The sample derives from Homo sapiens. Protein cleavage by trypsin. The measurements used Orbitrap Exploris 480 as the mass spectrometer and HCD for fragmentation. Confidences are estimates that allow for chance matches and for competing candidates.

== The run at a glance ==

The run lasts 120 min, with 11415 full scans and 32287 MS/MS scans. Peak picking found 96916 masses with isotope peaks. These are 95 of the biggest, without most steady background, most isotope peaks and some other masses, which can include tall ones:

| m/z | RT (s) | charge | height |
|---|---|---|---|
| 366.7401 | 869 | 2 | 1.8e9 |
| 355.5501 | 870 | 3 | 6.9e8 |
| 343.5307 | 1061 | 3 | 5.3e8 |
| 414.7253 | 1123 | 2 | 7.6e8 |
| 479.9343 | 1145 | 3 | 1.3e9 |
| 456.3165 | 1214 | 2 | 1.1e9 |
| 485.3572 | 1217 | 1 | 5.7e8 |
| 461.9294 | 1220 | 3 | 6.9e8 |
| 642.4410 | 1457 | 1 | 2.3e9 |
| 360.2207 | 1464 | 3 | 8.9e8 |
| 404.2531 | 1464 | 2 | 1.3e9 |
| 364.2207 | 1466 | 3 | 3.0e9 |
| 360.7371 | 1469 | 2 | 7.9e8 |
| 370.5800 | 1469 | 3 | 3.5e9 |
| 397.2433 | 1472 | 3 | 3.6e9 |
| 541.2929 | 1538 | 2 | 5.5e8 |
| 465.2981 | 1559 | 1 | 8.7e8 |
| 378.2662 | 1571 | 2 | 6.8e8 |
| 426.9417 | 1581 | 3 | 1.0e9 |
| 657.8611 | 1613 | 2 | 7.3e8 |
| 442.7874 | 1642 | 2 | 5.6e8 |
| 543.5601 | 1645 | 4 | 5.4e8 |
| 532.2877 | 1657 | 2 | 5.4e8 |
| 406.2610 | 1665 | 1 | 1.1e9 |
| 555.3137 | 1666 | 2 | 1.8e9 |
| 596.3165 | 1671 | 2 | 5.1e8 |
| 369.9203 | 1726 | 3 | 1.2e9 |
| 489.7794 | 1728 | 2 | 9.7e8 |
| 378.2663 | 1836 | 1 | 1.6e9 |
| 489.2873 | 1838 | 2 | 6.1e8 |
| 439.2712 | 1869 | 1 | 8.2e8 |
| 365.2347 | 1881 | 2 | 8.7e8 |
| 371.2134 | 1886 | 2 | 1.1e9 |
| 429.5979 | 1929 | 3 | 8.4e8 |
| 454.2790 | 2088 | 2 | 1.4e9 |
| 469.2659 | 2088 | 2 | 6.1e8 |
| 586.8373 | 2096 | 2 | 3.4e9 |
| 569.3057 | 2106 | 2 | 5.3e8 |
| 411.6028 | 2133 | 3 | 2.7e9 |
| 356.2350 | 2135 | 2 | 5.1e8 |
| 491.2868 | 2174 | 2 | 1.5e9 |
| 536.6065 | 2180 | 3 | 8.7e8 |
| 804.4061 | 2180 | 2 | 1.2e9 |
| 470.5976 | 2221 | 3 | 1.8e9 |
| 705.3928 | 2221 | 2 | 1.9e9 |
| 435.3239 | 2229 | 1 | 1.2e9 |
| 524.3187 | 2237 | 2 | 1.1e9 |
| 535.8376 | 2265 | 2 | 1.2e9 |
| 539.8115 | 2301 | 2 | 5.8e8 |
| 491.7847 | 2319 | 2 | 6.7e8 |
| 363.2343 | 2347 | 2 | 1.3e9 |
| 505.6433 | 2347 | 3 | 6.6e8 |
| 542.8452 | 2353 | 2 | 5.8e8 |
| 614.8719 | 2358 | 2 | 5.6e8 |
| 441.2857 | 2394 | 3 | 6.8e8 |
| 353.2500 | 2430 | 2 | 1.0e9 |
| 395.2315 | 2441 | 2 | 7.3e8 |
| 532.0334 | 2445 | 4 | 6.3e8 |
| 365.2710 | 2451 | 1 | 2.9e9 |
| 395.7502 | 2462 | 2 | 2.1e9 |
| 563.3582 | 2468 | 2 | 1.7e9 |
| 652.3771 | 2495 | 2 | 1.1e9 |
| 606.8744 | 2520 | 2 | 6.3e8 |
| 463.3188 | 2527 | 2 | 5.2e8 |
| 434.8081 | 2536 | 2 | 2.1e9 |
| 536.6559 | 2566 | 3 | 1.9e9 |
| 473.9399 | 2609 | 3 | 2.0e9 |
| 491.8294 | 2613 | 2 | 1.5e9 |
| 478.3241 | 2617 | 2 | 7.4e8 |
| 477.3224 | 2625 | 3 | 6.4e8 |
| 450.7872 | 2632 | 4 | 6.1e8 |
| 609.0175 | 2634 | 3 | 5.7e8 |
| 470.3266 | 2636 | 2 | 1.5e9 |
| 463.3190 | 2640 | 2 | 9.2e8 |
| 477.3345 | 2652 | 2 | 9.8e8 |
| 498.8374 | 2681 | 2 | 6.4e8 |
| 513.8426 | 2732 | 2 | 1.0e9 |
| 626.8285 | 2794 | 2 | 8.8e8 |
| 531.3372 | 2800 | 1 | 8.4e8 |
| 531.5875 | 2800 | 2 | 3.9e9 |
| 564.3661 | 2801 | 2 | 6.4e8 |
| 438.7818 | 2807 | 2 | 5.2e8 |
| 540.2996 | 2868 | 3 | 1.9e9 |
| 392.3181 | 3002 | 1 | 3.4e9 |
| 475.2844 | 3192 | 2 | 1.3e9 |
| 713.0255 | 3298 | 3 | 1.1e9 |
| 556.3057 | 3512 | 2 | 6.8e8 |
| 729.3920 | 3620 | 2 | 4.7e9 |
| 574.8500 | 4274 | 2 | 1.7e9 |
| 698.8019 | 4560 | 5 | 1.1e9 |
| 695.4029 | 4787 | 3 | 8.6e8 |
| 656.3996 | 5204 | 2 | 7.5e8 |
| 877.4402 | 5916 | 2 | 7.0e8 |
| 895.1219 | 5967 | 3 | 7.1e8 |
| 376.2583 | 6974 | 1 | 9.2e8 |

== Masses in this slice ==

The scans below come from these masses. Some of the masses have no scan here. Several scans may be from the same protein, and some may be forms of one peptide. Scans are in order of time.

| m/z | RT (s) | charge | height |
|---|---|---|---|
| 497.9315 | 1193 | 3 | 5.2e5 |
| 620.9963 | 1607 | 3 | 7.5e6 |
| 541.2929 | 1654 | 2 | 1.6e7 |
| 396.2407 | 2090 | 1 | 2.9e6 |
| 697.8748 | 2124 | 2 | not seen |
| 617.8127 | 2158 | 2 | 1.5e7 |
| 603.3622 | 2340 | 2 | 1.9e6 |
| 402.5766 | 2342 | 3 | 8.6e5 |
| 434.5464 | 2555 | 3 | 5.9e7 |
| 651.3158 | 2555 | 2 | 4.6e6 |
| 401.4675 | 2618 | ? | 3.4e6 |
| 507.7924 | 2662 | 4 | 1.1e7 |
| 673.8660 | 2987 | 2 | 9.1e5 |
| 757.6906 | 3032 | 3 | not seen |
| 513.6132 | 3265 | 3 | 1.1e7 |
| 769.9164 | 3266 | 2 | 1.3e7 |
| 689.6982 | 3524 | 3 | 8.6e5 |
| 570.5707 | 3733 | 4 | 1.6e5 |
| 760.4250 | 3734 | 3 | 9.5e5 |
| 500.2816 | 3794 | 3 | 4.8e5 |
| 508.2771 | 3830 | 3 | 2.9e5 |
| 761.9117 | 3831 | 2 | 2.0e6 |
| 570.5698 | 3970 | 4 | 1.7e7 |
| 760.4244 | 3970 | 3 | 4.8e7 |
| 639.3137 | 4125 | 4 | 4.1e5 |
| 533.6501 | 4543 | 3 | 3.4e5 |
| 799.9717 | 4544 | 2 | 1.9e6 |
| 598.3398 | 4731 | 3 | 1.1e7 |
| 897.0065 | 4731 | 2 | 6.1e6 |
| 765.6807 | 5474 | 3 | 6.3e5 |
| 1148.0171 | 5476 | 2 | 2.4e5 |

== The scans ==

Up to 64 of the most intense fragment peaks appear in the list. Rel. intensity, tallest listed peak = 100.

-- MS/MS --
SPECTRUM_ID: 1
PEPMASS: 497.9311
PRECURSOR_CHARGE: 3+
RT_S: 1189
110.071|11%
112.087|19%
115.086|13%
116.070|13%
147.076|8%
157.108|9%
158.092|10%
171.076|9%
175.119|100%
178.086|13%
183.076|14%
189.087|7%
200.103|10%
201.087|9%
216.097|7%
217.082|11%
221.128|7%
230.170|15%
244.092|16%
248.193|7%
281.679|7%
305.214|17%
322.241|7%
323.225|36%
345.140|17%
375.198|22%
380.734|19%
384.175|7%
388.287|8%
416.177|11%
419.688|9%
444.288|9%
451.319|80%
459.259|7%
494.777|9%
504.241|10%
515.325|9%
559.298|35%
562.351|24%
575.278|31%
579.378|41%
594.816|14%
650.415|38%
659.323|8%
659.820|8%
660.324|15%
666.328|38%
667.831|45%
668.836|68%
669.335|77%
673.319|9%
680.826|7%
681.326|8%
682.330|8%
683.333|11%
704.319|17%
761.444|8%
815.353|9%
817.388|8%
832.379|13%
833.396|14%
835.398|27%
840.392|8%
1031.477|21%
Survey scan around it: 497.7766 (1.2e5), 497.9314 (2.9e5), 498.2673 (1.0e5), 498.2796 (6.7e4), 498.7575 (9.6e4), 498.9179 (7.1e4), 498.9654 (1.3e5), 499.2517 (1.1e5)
Candidate: (+304.21)-RAQQQ(+0.98)AEAER (high, 99%)
Source protein: Plectin (PLEC, Q15149)
Interpreted peaks: 175.119 -> y_1, 559.298 -> b_7^2+, 575.278 -> y_5, 375.198 -> y_3, 1031.477 -> y_9, 112.087 -> R-17 immonium, 704.319 -> y_6, 305.214 -> intact tag, 594.816 -> b_8^2+, 832.379 -> y_7, 504.241 -> y_4, 158.092 -> y_1-17, 494.777 -> b_6^2+, 157.108 -> y_1-18, 815.353 -> y_7-17, 515.325 -> b_2-17, 459.259 -> b_5^2+

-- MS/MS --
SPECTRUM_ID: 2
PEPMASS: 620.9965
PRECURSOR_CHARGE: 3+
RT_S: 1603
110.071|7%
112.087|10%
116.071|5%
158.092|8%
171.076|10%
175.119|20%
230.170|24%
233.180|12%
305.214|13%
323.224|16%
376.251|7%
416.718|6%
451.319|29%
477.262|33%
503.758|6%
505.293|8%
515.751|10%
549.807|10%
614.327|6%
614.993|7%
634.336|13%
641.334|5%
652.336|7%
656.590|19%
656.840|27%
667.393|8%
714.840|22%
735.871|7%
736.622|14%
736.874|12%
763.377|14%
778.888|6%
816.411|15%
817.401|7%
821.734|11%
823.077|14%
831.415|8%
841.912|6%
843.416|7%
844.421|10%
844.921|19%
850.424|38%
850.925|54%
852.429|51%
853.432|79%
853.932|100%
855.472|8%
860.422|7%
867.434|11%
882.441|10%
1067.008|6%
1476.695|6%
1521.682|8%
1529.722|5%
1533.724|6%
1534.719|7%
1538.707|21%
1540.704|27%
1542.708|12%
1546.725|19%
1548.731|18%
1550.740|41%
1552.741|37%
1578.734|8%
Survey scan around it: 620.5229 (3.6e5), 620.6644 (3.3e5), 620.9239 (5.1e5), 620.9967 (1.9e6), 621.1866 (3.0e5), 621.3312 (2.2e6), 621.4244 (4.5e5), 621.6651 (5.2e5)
Candidate: (+304.21)-AEEESRSTSEK(+304.21) (fairly high, 90%)
Source protein: Plectin (PLEC, Q15149)
Interpreted peaks: 451.319 -> y_1, 763.377 -> b_4, 634.336 -> b_3, 305.214 -> intact tag, 112.087 -> R-17 immonium, 549.807 -> y_7^2+, 667.393 -> y_3, 855.472 -> y_5, 505.293 -> b_2, 614.993 -> p-18^3+, 376.251 -> b_1, 503.758 -> b_6^2+, 614.327 -> y_8^2+

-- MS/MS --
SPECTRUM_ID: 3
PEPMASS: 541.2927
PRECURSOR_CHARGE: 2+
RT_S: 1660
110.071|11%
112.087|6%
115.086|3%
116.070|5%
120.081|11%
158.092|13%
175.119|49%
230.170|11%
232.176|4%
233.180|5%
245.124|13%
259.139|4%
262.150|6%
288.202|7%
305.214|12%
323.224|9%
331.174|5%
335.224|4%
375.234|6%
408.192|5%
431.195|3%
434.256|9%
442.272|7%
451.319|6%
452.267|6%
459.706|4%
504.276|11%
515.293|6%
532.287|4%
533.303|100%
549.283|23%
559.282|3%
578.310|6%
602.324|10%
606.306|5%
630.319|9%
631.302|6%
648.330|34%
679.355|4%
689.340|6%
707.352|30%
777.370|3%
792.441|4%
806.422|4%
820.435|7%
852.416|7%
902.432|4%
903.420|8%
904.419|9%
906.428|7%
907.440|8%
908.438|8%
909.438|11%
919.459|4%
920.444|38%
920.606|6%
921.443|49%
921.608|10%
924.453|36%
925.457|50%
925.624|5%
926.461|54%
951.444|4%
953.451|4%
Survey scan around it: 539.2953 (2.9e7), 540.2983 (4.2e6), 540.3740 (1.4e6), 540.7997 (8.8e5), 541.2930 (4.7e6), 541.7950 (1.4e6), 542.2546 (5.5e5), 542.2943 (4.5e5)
Candidate: (+304.21)-EN(+0.98)GTISR (low, 50%); or (+304.21)-EN(+0.98)GTLSR (low, 50%)
Mass alone cannot separate the I and L versions.
Source protein: Alpha-1-acid glycoprotein 1 (ORM1, P02763) (or a close relative)
Interpreted peaks (first sequence): 533.303 -> y_5, 175.119 -> y_1, 648.330 -> y_6, 707.352 -> b_4, 549.283 -> b_2, 158.092 -> y_1-17, 245.124 -> y_2-17, 305.214 -> intact tag, 630.319 -> y_6-18, 434.256 -> b_1, 820.435 -> b_5, 578.310 -> a_3, 515.293 -> y_5-18, 262.150 -> y_2, 112.087 -> R-17 immonium, 689.340 -> b_4-18, 631.302 -> y_6-17, 375.234 -> y_3, 606.306 -> b_3, 532.287 -> p-18^2+, 679.355 -> a_4, 792.441 -> a_5

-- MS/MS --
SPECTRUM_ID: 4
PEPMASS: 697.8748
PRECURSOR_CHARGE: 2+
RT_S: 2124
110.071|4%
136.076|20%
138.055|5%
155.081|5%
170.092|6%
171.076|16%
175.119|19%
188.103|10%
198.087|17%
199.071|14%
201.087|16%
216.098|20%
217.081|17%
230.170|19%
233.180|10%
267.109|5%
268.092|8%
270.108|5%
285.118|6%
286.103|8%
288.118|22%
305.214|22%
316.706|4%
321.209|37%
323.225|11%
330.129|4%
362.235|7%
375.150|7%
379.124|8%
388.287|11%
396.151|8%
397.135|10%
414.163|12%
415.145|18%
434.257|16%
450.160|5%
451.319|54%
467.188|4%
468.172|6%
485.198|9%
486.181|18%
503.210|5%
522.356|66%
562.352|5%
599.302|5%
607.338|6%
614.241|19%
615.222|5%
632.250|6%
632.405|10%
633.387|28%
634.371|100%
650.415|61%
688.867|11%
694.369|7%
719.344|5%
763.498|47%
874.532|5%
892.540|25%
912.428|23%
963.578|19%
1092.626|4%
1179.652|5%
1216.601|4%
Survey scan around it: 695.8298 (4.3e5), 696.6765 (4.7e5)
Candidate: QSSEAEIQAK(+304.21) (high, 99%)
Source protein: Plectin (PLEC, Q15149)
Interpreted peaks: 522.356 -> y_2, 650.415 -> y_3, 451.319 -> y_1, 763.498 -> y_4, 633.387 -> y_3-17, 892.540 -> y_5, 305.214 -> intact tag, 288.118 -> internal SEA, 216.098 -> b_2, 963.578 -> y_6, 614.241 -> b_6-18, 415.145 -> b_4-17, 486.181 -> b_5-17, 198.087 -> b_2-18, 217.081 -> internal SE, 201.087 -> internal EA, 199.071 -> b_2-17, 414.163 -> b_4-18, 688.867 -> p-18^2+, 188.103 -> a_2, 632.405 -> y_3-18, 485.198 -> b_5-18, 286.103 -> b_3-17, 375.150 -> internal SSEA, 285.118 -> b_3-18, 632.250 -> b_6, 615.222 -> b_6-17, 503.210 -> b_5, 270.108 -> internal SEA-18, 874.532 -> y_5-18, 1179.652 -> y_8, 330.129 -> internal EAE, 1092.626 -> y_7

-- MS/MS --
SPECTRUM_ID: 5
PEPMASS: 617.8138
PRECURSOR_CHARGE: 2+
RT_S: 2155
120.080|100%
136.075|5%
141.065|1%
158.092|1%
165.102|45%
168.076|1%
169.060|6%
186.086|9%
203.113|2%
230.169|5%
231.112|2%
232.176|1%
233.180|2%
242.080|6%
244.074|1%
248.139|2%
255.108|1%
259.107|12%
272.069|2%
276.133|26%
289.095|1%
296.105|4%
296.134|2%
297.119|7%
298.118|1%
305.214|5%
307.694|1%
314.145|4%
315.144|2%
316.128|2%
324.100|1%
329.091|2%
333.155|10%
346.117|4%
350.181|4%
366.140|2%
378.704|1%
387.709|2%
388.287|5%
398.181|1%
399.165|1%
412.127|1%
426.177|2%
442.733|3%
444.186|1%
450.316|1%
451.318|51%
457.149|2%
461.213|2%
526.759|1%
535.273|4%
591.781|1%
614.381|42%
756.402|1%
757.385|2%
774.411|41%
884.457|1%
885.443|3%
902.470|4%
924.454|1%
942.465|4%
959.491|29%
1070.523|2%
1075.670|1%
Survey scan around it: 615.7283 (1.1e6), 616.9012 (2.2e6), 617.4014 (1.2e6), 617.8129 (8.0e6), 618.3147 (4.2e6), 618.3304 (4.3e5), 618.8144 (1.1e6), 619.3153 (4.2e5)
Candidate: FQGQC(+57.02)YK(+304.21) (high, 99%)
Source protein: Versican core protein (VCAN, P13611)
Interpreted peaks: 120.080 -> F immonium, 451.318 -> y_1, 614.381 -> y_2, 774.411 -> y_3, 959.491 -> y_5, 276.133 -> b_2, 259.107 -> b_2-17, 333.155 -> b_3, 186.086 -> internal QG, 305.214 -> intact tag, 136.075 -> Y immonium, 296.105 -> internal C(+57.02)Y-28, 314.145 -> internal QGQ, 346.117 -> internal GQC(+57.02), 902.470 -> y_4, 942.465 -> y_5-17, 885.443 -> y_4-17, 1070.523 -> y_6-17, 316.128 -> b_3-17, 315.144 -> b_3-18, 248.139 -> a_2, 757.385 -> y_3-17, 461.213 -> b_4, 444.186 -> b_4-17, 756.402 -> y_3-18, 158.092 -> internal QG-28, 884.457 -> y_4-18, 324.100 -> internal C(+57.02)Y, 289.095 -> internal QC(+57.02)

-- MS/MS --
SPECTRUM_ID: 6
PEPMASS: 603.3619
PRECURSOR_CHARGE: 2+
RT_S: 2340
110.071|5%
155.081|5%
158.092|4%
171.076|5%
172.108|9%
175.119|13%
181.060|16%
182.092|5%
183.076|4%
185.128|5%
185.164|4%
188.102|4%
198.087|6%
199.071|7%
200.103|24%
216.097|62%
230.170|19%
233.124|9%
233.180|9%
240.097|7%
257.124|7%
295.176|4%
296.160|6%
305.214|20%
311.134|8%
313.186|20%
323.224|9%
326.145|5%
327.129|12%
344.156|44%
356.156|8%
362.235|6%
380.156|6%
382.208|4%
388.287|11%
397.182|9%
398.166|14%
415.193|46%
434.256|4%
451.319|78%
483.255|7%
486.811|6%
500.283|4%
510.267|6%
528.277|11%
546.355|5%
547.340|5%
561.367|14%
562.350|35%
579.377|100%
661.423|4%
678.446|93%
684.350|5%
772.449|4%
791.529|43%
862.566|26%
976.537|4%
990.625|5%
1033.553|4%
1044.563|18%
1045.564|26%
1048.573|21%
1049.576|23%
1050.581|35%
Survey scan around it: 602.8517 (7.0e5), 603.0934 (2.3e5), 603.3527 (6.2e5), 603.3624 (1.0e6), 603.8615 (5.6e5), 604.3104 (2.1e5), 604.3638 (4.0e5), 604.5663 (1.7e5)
Candidate: SQQALVQK(+304.21) (high, 99%)
Source protein: ATP synthase peripheral stalk subunit b, mitochondrial (ATP5PB, P24539)
Interpreted peaks: 579.377 -> y_2, 678.446 -> y_3, 451.319 -> y_1, 216.097 -> b_2, 415.193 -> b_4, 344.156 -> b_3, 791.529 -> y_4, 562.350 -> y_2-17, 862.566 -> y_5, 200.103 -> internal QA, 305.214 -> intact tag, 313.186 -> internal QAL, 561.367 -> y_2-18, 398.166 -> b_4-17, 327.129 -> b_3-17, 528.277 -> b_5, 397.182 -> b_4-18, 172.108 -> internal QA-28, 199.071 -> b_2-17, 257.124 -> internal QQ, 198.087 -> b_2-18, 510.267 -> b_5-18, 990.625 -> y_6, 185.128 -> internal AL, 326.145 -> b_3-18, 661.423 -> y_3-17, 188.102 -> a_2, 500.283 -> a_5

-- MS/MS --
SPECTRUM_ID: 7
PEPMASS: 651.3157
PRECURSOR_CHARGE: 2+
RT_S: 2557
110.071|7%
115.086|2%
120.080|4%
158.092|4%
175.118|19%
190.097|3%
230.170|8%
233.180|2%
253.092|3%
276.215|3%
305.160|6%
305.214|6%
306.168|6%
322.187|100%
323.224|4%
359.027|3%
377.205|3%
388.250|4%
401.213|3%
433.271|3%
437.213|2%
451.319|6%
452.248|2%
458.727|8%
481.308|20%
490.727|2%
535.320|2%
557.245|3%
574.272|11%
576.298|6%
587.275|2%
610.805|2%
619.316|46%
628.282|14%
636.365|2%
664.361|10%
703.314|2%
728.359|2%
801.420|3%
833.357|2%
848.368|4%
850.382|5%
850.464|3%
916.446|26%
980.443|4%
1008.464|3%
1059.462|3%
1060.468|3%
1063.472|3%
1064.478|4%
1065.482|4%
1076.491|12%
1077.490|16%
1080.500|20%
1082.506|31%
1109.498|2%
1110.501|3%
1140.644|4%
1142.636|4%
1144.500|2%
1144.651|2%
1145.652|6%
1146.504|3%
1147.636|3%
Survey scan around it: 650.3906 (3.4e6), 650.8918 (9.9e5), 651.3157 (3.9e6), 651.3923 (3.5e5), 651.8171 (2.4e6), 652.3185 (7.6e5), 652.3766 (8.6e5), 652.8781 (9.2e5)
Candidate: (+304.21)-M(+15.99)FEHDFR (high, 99%)
Source protein: Versican core protein (VCAN, P13611)
Interpreted peaks: 322.187 -> y_2, 619.316 -> p-64^2+, 916.446 -> b_5-64, 175.118 -> y_1, 574.272 -> y_4, 664.361 -> b_3-64, 110.071 -> H immonium, 305.214 -> intact tag, 305.160 -> y_2-17, 850.382 -> y_6, 980.443 -> b_5, 158.092 -> y_1-17, 120.080 -> F immonium, 557.245 -> y_4-17, 801.420 -> b_4-64, 1110.501 -> b_6-18 M+1, 452.248 -> b_1, 535.320 -> b_2-64, 490.727 -> b_5^2+, 728.359 -> b_3, 703.314 -> y_5, 437.213 -> y_3, 833.357 -> y_6-17, 1109.498 -> b_6-18

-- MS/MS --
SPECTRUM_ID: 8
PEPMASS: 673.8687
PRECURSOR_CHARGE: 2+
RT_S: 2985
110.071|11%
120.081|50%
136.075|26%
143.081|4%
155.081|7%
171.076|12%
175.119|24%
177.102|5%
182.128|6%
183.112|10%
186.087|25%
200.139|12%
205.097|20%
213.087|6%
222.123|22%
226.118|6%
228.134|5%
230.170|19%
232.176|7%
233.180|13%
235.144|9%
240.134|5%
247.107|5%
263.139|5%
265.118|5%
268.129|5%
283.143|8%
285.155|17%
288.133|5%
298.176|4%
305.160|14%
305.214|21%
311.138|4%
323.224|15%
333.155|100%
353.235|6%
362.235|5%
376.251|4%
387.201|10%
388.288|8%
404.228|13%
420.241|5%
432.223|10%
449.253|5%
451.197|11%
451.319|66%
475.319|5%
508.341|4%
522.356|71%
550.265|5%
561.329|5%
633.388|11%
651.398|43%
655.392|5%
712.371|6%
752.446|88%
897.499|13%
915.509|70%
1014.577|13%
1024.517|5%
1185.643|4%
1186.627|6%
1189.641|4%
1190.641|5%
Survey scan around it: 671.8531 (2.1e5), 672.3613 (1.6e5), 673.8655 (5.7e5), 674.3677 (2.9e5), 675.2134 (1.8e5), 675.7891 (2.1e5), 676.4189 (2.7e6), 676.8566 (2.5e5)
Candidate: FGQVYTEAK(+304.21) (high, 99%)
Source protein: Dolichyl-diphosphooligosaccharide--protein glycosyltransferase subunit STT3A (STT3A, P46977)
Interpreted peaks: 333.155 -> b_3, 752.446 -> y_4, 522.356 -> y_2, 915.509 -> y_5, 451.319 -> y_1, 120.081 -> F immonium, 651.398 -> y_3, 136.075 -> Y immonium, 186.087 -> internal GQ, 305.214 -> intact tag, 205.097 -> b_2, 285.155 -> internal GQV, 305.160 -> a_3, 1014.577 -> y_6, 404.228 -> a_4, 897.499 -> y_5-18, 200.139 -> internal QV-28, 633.388 -> y_3-18, 432.223 -> b_4, 235.144 -> internal VY-28, 177.102 -> a_2, 247.107 -> internal YT-18, 263.139 -> internal VY, 228.134 -> internal QV, 449.253 -> y_5-18^2+, 265.118 -> internal YT

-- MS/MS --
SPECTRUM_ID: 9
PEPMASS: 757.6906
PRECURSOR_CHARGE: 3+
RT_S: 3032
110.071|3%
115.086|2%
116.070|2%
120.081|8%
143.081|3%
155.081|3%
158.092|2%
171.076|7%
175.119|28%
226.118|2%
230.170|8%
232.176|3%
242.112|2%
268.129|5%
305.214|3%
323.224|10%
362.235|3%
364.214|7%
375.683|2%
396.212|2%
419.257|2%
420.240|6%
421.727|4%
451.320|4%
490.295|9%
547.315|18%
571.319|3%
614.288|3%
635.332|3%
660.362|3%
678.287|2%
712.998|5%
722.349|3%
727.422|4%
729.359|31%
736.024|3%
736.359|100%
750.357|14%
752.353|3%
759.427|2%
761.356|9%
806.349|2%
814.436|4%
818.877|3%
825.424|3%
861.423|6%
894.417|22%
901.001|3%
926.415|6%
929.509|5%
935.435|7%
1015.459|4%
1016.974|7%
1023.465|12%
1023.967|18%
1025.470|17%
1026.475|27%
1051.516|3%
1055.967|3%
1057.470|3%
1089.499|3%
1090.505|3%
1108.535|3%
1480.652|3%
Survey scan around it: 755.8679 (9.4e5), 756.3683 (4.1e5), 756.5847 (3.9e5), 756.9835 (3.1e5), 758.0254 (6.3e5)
Candidate: (+304.21)-DSQDAGGFGPEDRLM(+15.99)AER (fairly high, 90%)
Source protein: Plectin (PLEC, Q15149)
Interpreted peaks: 736.359 -> p-64^3+, 729.359 -> y_14-64^2+, 175.119 -> y_1, 894.417 -> y_17-64^2+, 750.357 -> b_4, 761.356 -> y_14^2+, 120.081 -> F immonium, 364.214 -> y_6-64^2+, 935.435 -> b_7, 420.240 -> b_1, 926.415 -> y_17^2+, 727.422 -> y_6-64, 571.319 -> y_5-64, 305.214 -> intact tag, 1480.652 -> b_12, 752.353 -> y_14-18^2+, 818.877 -> b_13^2+, 635.332 -> b_3, 396.212 -> y_6^2+, 158.092 -> y_1-17

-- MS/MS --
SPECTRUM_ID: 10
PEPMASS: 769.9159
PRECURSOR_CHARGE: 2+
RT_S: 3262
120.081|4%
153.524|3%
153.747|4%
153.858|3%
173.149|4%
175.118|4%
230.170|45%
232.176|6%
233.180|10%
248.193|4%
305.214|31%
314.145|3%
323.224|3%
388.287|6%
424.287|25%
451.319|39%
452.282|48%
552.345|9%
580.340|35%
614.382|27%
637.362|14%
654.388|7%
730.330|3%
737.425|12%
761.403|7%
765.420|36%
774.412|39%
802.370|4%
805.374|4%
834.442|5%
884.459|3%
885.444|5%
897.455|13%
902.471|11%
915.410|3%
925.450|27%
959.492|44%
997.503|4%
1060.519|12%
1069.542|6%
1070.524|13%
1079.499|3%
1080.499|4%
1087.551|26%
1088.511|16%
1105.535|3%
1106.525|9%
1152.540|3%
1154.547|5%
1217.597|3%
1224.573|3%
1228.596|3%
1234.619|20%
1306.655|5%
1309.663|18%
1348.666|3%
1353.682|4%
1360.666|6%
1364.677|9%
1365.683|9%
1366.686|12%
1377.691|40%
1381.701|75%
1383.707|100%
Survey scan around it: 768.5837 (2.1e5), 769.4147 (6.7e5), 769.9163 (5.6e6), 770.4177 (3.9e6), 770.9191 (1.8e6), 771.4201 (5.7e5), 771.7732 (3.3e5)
Relative to scan 5, this peptide measures about 304.20 Da heavier. Shared peaks include that scan's y_1, y_2, y_3, y_4 and y_5. Shifted by that mass: scan 5's b_2 to 580.340, b_3 to 637.362, b_4 to 765.420.
Candidate: (+304.21)-FQGQC(+57.02)YK(+304.21) (high, 99%)
Source protein: Versican core protein (VCAN, P13611)
Interpreted peaks: 452.282 -> b_1, 959.492 -> y_5, 451.319 -> y_1, 774.412 -> y_3, 765.420 -> b_4, 580.340 -> b_2, 305.214 -> intact tag, 925.450 -> b_5, 614.382 -> y_2, 1087.551 -> y_6, 424.287 -> a_1, 1088.511 -> b_6, 637.362 -> b_3, 897.455 -> a_5, 737.425 -> a_4, 1060.519 -> a_6, 902.471 -> y_4, 552.345 -> a_2, 761.403 -> p-17^2+, 885.444 -> y_4-17, 120.081 -> F immonium, 314.145 -> internal QGQ, 884.459 -> y_4-18

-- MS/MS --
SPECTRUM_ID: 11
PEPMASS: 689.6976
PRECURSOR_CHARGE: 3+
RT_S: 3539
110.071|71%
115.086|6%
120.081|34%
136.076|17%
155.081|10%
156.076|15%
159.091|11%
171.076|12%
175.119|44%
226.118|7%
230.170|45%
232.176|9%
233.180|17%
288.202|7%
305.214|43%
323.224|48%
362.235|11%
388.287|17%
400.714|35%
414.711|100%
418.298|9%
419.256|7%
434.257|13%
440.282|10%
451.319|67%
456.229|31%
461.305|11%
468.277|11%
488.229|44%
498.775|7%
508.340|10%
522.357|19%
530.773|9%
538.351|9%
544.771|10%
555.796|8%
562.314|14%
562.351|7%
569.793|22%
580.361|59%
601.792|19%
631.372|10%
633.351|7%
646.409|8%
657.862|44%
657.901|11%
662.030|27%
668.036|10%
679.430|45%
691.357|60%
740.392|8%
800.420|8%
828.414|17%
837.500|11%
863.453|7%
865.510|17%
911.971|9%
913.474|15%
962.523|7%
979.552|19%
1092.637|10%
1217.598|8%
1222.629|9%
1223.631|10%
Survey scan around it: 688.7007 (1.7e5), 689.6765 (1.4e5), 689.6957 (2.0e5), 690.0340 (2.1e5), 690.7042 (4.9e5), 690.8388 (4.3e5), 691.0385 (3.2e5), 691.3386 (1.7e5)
Candidate: (+304.21)-EQEHM(+15.99)INWVEK(+304.21) (high, 99%)
Source protein: ATP synthase peripheral stalk subunit b, mitochondrial (ATP5PB, P24539)
Interpreted peaks: 414.711 -> b_4^2+, 110.071 -> H immonium, 451.319 -> y_1, 691.357 -> b_3, 580.361 -> y_2, 679.430 -> y_3, 488.229 -> b_5^2+, 305.214 -> intact tag, 979.552 -> y_5, 601.792 -> b_7^2+, 828.414 -> b_4, 865.510 -> y_4, 562.314 -> b_2, 434.257 -> b_1, 159.091 -> W immonium, 1092.637 -> y_6, 544.771 -> b_6^2+, 800.420 -> a_4, 562.351 -> y_2-18, 962.523 -> y_5-17

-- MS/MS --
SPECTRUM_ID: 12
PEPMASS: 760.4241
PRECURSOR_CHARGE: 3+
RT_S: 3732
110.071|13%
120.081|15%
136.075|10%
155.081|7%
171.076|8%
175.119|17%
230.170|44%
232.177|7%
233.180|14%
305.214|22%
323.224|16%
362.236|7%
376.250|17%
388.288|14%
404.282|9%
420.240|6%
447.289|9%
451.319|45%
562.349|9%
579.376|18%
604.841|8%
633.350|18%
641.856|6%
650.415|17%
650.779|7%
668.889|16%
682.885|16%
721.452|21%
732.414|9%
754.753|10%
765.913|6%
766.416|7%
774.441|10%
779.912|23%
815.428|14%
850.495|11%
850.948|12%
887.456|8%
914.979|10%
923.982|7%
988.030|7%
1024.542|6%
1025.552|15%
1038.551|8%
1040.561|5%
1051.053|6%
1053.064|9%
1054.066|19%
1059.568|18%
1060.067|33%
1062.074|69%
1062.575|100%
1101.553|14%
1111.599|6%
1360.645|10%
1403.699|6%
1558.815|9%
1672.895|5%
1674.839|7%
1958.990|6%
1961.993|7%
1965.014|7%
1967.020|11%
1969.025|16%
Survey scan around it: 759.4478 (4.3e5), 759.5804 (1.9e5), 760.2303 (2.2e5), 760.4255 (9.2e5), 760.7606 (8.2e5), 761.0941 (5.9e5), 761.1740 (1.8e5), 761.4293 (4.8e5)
Candidate: (+304.21)-AATSRYTLNFEAAQK(+304.21) (high, 99%)
Source protein: Versican core protein (VCAN, P13611)
Interpreted peaks: 451.319 -> y_1, 779.912 -> b_11^2+, 305.214 -> intact tag, 721.452 -> y_4, 579.376 -> y_2, 376.250 -> b_1, 650.415 -> y_3, 120.081 -> F immonium, 815.428 -> b_12^2+, 850.948 -> b_13^2+, 850.495 -> y_5, 754.753 -> p-17^3+, 914.979 -> b_14^2+, 136.075 -> Y immonium, 774.441 -> b_5-17, 562.349 -> y_2-17, 447.289 -> b_2, 1558.815 -> b_11, 1038.551 -> b_7-17, 641.856 -> b_9^2+, 1111.599 -> y_7

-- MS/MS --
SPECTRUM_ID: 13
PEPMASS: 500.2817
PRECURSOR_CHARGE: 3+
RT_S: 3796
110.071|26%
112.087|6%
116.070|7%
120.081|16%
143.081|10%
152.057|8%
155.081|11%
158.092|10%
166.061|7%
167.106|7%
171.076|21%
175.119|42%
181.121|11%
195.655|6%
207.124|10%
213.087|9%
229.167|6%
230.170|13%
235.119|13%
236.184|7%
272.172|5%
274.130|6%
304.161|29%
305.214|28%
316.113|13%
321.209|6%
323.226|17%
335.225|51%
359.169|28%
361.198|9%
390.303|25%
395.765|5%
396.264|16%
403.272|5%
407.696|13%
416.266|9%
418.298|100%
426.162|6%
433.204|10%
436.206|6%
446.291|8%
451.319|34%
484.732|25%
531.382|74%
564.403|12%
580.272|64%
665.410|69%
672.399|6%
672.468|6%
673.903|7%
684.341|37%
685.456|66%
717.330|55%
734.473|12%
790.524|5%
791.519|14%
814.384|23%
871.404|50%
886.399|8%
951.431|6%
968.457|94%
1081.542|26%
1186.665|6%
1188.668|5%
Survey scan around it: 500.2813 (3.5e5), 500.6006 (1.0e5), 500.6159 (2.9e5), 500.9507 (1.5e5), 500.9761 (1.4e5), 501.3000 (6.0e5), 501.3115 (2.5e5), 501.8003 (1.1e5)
Candidate: (+304.21)-ILPGPHFEER (high, 99%)
Source protein: Vacuolar protein sorting-associated protein 33A (VPS33A, Q96AX1)
Interpreted peaks: 418.298 -> b_1, 968.457 -> y_8, 531.382 -> b_2, 685.456 -> b_4, 580.272 -> y_4, 717.330 -> y_5, 871.404 -> y_7, 175.119 -> y_1, 304.161 -> y_2, 305.214 -> intact tag, 359.169 -> y_5^2+, 110.071 -> H immonium, 1081.542 -> y_9, 390.303 -> a_1, 484.732 -> y_8^2+, 814.384 -> y_6, 120.081 -> F immonium, 407.696 -> y_6^2+, 235.119 -> internal PH, 155.081 -> internal PG, 433.204 -> y_3, 158.092 -> y_1-17, 207.124 -> internal PH-28, 436.206 -> y_7^2+, 951.431 -> y_8-17, 112.087 -> R-17 immonium

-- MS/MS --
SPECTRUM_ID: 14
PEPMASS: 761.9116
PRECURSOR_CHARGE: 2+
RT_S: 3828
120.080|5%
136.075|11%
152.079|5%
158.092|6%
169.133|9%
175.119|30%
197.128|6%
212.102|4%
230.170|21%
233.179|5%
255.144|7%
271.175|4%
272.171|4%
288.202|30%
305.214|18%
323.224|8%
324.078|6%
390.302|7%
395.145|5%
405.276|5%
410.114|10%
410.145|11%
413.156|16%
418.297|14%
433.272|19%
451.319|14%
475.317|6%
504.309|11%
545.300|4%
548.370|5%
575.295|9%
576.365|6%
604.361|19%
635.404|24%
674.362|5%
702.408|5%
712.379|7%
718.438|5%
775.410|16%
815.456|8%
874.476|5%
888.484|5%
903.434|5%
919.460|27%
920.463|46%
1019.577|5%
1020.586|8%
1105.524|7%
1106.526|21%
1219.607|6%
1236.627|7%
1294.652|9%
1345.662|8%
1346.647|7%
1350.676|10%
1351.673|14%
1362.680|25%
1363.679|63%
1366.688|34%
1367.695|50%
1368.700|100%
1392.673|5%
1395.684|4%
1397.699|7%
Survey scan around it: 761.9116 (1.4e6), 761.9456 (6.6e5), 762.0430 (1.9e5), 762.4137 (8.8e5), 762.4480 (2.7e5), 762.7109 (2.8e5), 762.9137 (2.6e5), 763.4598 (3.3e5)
Candidate: (+304.21)-LGEPNYGAEIR (high, 99%)
Source protein: Versican core protein (VCAN, P13611)
Interpreted peaks: 288.202 -> y_2, 175.119 -> y_1, 919.460 -> y_8, 604.361 -> b_3, 305.214 -> intact tag, 418.297 -> b_1, 136.075 -> Y immonium, 815.456 -> b_5, 390.302 -> a_1, 1105.524 -> y_10, 475.317 -> b_2, 576.365 -> a_3, 158.092 -> y_1-17, 271.175 -> y_2-17, 545.300 -> y_5

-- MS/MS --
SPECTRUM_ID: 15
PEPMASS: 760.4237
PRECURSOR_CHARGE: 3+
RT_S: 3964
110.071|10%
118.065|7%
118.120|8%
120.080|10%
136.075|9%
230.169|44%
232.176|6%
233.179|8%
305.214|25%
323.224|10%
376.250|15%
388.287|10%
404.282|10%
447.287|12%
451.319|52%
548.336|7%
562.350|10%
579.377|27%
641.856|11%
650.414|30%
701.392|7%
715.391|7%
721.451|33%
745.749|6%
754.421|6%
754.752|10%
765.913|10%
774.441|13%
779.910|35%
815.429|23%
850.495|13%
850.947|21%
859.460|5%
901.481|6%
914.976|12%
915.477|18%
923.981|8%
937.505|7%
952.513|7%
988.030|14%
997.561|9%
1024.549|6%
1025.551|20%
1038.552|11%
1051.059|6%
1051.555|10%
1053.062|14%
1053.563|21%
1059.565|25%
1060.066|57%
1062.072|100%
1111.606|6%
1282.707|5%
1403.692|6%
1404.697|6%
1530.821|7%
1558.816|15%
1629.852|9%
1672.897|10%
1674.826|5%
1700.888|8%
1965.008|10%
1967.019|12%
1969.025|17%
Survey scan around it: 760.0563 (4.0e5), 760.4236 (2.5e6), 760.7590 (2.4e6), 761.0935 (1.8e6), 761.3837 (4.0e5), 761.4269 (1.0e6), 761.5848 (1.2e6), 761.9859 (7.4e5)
Same precursor as scan 12, but 4 min later. Recurring here: that scan's b_13^2+, b_14^2+, y_1, y_2, y_3, y_4, y_5 and y_7.
Candidate: (+304.21)-AATSRYTLNFEAAQK(+304.21) (high, 99%)
Source protein: Versican core protein (VCAN, P13611)
Interpreted peaks: 451.319 -> y_1, 779.910 -> b_11^2+, 721.451 -> y_4, 650.414 -> y_3, 579.377 -> y_2, 305.214 -> intact tag, 815.429 -> b_12^2+, 850.947 -> b_13^2+, 915.477 -> b_14^2+ M+1, 1558.816 -> b_11, 376.250 -> b_1, 774.441 -> b_5-17, 850.495 -> y_5, 447.287 -> b_2, 914.976 -> b_14^2+, 641.856 -> b_9^2+, 1038.552 -> b_7-17, 120.080 -> F immonium, 754.752 -> p-17^3+, 1672.897 -> a_13, 562.350 -> y_2-17, 136.075 -> Y immonium, 1629.852 -> b_12, 997.561 -> y_6, 1700.888 -> b_13, 937.505 -> b_6-17, 715.391 -> b_10^2+, 952.513 -> y_14^2+, 548.336 -> b_3, 1530.821 -> a_11, 754.421 -> p-18^3+, 1111.606 -> y_7, 1282.707 -> b_9

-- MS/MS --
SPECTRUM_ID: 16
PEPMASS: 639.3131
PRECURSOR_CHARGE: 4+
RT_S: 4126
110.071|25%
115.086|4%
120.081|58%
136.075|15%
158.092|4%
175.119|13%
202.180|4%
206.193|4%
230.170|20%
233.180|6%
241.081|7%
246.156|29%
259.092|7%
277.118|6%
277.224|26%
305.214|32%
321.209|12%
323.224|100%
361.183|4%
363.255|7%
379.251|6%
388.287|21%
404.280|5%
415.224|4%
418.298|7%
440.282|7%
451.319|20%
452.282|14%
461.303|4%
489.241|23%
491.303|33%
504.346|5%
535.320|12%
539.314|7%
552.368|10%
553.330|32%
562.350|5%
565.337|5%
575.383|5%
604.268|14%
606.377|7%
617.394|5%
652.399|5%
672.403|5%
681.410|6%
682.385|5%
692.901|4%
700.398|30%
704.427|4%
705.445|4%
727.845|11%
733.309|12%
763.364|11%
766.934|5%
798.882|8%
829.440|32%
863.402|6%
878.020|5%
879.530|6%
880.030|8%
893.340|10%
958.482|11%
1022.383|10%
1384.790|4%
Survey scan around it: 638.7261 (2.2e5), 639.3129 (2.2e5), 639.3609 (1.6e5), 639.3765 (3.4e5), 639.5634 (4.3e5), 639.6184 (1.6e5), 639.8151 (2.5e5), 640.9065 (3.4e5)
Candidate: (+304.21)-FTFEEAAK(+304.21)EC(+57.02)EN(+0.98)QDAR (high, 98%)
Source protein: Versican core protein (VCAN, P13611)
Interpreted peaks: 120.081 -> F immonium, 829.440 -> b_4, 553.330 -> b_2, 305.214 -> intact tag, 700.398 -> b_3, 246.156 -> y_2, 489.241 -> y_4, 452.282 -> b_1, 604.268 -> y_5, 175.119 -> y_1, 535.320 -> b_2-18, 733.309 -> y_6, 958.482 -> b_5, 763.364 -> y_10^2+, 727.845 -> y_9^2+, 1022.383 -> y_8, 893.340 -> y_7, 798.882 -> y_11^2+, 259.092 -> internal EE, 241.081 -> internal EE-18, 277.118 -> internal FE, 863.402 -> y_12^2+, 562.350 -> internal K(+304.21)E, 672.403 -> a_3, 575.383 -> internal AAK(+304.21), 504.346 -> internal AK(+304.21), 682.385 -> b_3-18, 766.934 -> b_8^2+, 704.427 -> internal EAAK(+304.21), 361.183 -> y_3, 158.092 -> y_1-17

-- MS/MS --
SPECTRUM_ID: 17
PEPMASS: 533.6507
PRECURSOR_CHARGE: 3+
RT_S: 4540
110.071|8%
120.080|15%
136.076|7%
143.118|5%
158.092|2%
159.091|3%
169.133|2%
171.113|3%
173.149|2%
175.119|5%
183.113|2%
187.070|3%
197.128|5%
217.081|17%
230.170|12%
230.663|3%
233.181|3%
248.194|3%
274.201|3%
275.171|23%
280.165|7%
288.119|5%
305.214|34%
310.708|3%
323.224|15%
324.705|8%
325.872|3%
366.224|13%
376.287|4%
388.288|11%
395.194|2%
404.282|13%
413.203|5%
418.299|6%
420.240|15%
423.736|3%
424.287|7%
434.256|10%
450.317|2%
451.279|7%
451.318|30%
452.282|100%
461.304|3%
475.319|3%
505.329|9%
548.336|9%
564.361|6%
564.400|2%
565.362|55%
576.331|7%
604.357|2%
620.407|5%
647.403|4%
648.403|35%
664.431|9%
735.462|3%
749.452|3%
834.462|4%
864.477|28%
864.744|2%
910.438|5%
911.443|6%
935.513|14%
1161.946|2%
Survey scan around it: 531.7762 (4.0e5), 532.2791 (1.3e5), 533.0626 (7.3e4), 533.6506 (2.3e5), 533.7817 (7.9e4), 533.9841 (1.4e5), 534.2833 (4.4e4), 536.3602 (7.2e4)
Candidate: (+304.21)-FPVTDAVNK(+304.21) (high, 99%)
Source protein: Plectin (PLEC, Q15149)
Interpreted peaks: 452.282 -> b_1, 565.362 -> y_2, 648.403 -> b_3, 305.214 -> intact tag, 451.318 -> y_1, 864.477 -> b_5, 217.081 -> internal TD, 120.080 -> F immonium, 935.513 -> b_6, 664.431 -> y_3, 548.336 -> y_2-17, 424.287 -> a_1, 413.203 -> internal PVTD, 288.119 -> internal TDA, 620.407 -> a_3, 197.128 -> internal PV, 143.118 -> internal AV-28, 647.403 -> y_3-17, 735.462 -> y_4, 187.070 -> internal DA, 749.452 -> b_4, 171.113 -> internal AV, 169.133 -> internal PV-28

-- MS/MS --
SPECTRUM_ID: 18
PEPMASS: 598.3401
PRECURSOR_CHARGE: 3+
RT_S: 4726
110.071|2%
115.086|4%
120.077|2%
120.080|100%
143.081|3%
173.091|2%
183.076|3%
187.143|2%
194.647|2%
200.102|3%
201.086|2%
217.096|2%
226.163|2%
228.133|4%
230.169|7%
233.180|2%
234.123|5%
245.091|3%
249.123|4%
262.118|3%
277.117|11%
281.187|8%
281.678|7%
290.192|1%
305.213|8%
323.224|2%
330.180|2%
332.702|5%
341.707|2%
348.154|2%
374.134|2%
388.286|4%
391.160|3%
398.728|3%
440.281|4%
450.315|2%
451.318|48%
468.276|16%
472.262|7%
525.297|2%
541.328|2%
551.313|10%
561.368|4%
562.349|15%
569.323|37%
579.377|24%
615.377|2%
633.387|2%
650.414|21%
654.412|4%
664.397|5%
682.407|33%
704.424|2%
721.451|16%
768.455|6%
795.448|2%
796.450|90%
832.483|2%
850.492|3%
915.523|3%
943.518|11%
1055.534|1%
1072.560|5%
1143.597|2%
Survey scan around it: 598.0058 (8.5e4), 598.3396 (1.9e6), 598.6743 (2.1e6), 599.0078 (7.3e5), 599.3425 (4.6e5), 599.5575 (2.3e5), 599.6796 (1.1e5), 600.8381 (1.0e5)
Relative to scan 15, the neutral mass is about 486.25 Da lighter. Recurring here: that scan's y_1, y_2, y_3, y_4 and y_5. Shifted by that mass: that scan's b_9 to 796.450 (b_4 here), b_11 to 1072.560 (b_6 here), b_12 to 1143.597 (b_7 here).
Candidate: (+304.21)-YTLNFEAAQK(+304.21) (high, 99%)
Source protein: Versican core protein (VCAN, P13611)
Interpreted peaks: 120.080 -> F immonium, 796.450 -> b_4, 451.318 -> y_1, 569.323 -> b_2, 682.407 -> b_3, 579.377 -> y_2, 650.414 -> y_3, 721.451 -> y_4, 468.276 -> b_1, 562.349 -> y_2-17, 943.518 -> b_5, 277.117 -> internal FE, 551.313 -> b_2-18, 305.213 -> intact tag, 281.678 -> y_2-17^2+, 768.455 -> a_4, 664.397 -> b_3-18, 1072.560 -> b_6, 234.123 -> internal NF-28, 249.123 -> internal FE-28, 228.133 -> internal LN, 654.412 -> a_3, 440.281 -> a_1, 115.086 -> internal AA-28, 561.368 -> y_2-18, 850.492 -> y_5, 915.523 -> a_5, 262.118 -> internal NF, 143.081 -> internal AA, 183.076 -> internal EA-18, 391.160 -> internal NFE, 200.102 -> internal AQ, 348.154 -> internal FEA, 704.424 -> y_4-17, 633.387 -> y_3-17, 201.086 -> internal EA, 1143.597 -> b_7, 226.163 -> y_1^2+, 173.091 -> internal EA-28, 541.328 -> a_2, 832.483 -> y_5-18, 290.192 -> y_2^2+, 1055.534 -> b_6-17

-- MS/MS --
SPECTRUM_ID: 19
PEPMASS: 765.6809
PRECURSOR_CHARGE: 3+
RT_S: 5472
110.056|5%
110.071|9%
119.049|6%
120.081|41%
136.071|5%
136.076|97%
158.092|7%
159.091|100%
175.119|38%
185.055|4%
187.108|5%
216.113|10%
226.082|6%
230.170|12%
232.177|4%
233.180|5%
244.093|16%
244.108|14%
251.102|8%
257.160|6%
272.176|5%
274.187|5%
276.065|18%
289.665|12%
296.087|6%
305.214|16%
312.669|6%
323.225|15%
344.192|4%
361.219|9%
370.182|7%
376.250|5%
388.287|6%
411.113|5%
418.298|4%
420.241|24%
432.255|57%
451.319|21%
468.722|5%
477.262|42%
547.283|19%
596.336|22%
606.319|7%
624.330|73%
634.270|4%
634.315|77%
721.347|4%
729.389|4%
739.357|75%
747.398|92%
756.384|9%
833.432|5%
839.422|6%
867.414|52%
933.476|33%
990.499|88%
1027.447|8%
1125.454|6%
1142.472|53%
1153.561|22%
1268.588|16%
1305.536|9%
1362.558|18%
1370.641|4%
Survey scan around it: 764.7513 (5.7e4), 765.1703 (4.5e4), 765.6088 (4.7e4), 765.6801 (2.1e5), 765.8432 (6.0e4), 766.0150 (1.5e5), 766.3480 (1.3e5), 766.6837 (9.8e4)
Candidate: (+304.21)-N(+0.98)GFDQC(+57.02)DYGWLSDASVR (high, 99%)
Source protein: Versican core protein (VCAN, P13611)
Interpreted peaks: 159.091 -> W immonium, 136.076 -> Y immonium, 747.398 -> y_7, 990.499 -> y_9, 634.315 -> y_6, 739.357 -> b_4, 624.330 -> b_3, 432.255 -> y_4, 1142.472 -> b_7, 867.414 -> b_5, 477.262 -> b_2, 120.081 -> F immonium, 175.119 -> y_1, 933.476 -> y_8, 420.241 -> b_1, 596.336 -> a_3, 1153.561 -> y_10, 547.283 -> y_5, 1362.558 -> b_9, 276.065 -> internal C(+57.02)D, 1268.588 -> y_11, 244.093 -> internal DQ, 305.214 -> intact tag, 244.108 -> internal GW, 216.113 -> internal GW-28, 361.219 -> y_3, 1305.536 -> b_8, 1027.447 -> b_6, 158.092 -> y_1-17, 606.319 -> b_3-18, 1125.454 -> b_7-17, 839.422 -> a_5, 257.160 -> y_2-17, 274.187 -> y_2, 187.108 -> internal SV, 344.192 -> y_3-17, 721.347 -> b_4-18, 729.389 -> y_7-18

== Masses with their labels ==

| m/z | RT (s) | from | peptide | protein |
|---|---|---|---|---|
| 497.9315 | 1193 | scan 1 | (+304.21)-RAQQQ(+0.98)AEAER | PLEC |
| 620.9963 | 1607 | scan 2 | (+304.21)-AEEESRSTSEK(+304.21) | PLEC |
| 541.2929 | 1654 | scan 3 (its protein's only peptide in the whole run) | (+304.21)-EN(+0.98)GTISR (I or L uncertain) | ORM1 (or a close relative) (rests on one peptide) |
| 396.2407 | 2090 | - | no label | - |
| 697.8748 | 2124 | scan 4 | QSSEAEIQAK(+304.21) | PLEC |
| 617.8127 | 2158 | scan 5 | FQGQC(+57.02)YK(+304.21) | VCAN |
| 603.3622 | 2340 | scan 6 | SQQALVQK(+304.21) | ATP5PB |
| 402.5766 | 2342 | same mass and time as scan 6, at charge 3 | SQQALVQK(+304.21) | ATP5PB |
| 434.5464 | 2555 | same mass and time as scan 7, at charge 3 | (+304.21)-M(+15.99)FEHDFR | VCAN |
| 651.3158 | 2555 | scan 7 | (+304.21)-M(+15.99)FEHDFR | VCAN |
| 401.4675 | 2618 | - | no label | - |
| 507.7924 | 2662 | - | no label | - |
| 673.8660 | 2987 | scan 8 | FGQVYTEAK(+304.21) | STT3A |
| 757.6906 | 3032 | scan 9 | (+304.21)-DSQDAGGFGPEDRLM(+15.99)AER | PLEC |
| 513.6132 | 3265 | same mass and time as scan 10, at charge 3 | (+304.21)-FQGQC(+57.02)YK(+304.21) | VCAN |
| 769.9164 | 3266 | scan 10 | (+304.21)-FQGQC(+57.02)YK(+304.21) | VCAN |
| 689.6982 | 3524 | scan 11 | (+304.21)-EQEHM(+15.99)INWVEK(+304.21) | ATP5PB |
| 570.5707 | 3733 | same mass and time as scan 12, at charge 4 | (+304.21)-AATSRYTLNFEAAQK(+304.21) | VCAN |
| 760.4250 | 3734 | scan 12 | (+304.21)-AATSRYTLNFEAAQK(+304.21) | VCAN |
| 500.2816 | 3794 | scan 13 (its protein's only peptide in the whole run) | (+304.21)-ILPGPHFEER | VPS33A (rests on one peptide) |
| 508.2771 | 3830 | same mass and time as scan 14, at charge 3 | (+304.21)-LGEPNYGAEIR | VCAN |
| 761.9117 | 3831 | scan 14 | (+304.21)-LGEPNYGAEIR | VCAN |
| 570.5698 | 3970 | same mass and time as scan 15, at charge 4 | (+304.21)-AATSRYTLNFEAAQK(+304.21) | VCAN |
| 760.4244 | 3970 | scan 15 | (+304.21)-AATSRYTLNFEAAQK(+304.21) | VCAN |
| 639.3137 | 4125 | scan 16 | (+304.21)-FTFEEAAK(+304.21)EC(+57.02)EN(+0.98)QDAR | VCAN |
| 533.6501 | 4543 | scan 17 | (+304.21)-FPVTDAVNK(+304.21) | PLEC |
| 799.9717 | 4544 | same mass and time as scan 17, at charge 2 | (+304.21)-FPVTDAVNK(+304.21) | PLEC |
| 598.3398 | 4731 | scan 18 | (+304.21)-YTLNFEAAQK(+304.21) | VCAN |
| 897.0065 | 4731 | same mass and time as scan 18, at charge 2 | (+304.21)-YTLNFEAAQK(+304.21) | VCAN |
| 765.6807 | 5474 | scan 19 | (+304.21)-N(+0.98)GFDQC(+57.02)DYGWLSDASVR | VCAN |
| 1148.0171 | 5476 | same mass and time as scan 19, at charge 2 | (+304.21)-N(+0.98)GFDQC(+57.02)DYGWLSDASVR | VCAN |

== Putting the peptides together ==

- Scans 1, 2, 4, 9 and 17: 5 peptides of Plectin (PLEC, Q15149). These scans cover residues 1076-1093, 1564-1573, 1750-1759, 1911-1921 and 4467-4475 of its 4684 residues.
- Scans 5, 7, 10, 12, 14, 15, 16, 18 and 19: 7 peptides of Versican core protein (VCAN, P13611). These scans cover residues 156-170, 261-276, 289-305, 1912-1922, 3176-3182 and 3232-3238 of its 3396 residues.
- Scans 6 and 11: 2 peptides of ATP synthase peripheral stalk subunit b, mitochondrial (ATP5PB, P24539). These scans cover residues 155-162 and 211-221 of its 256 residues.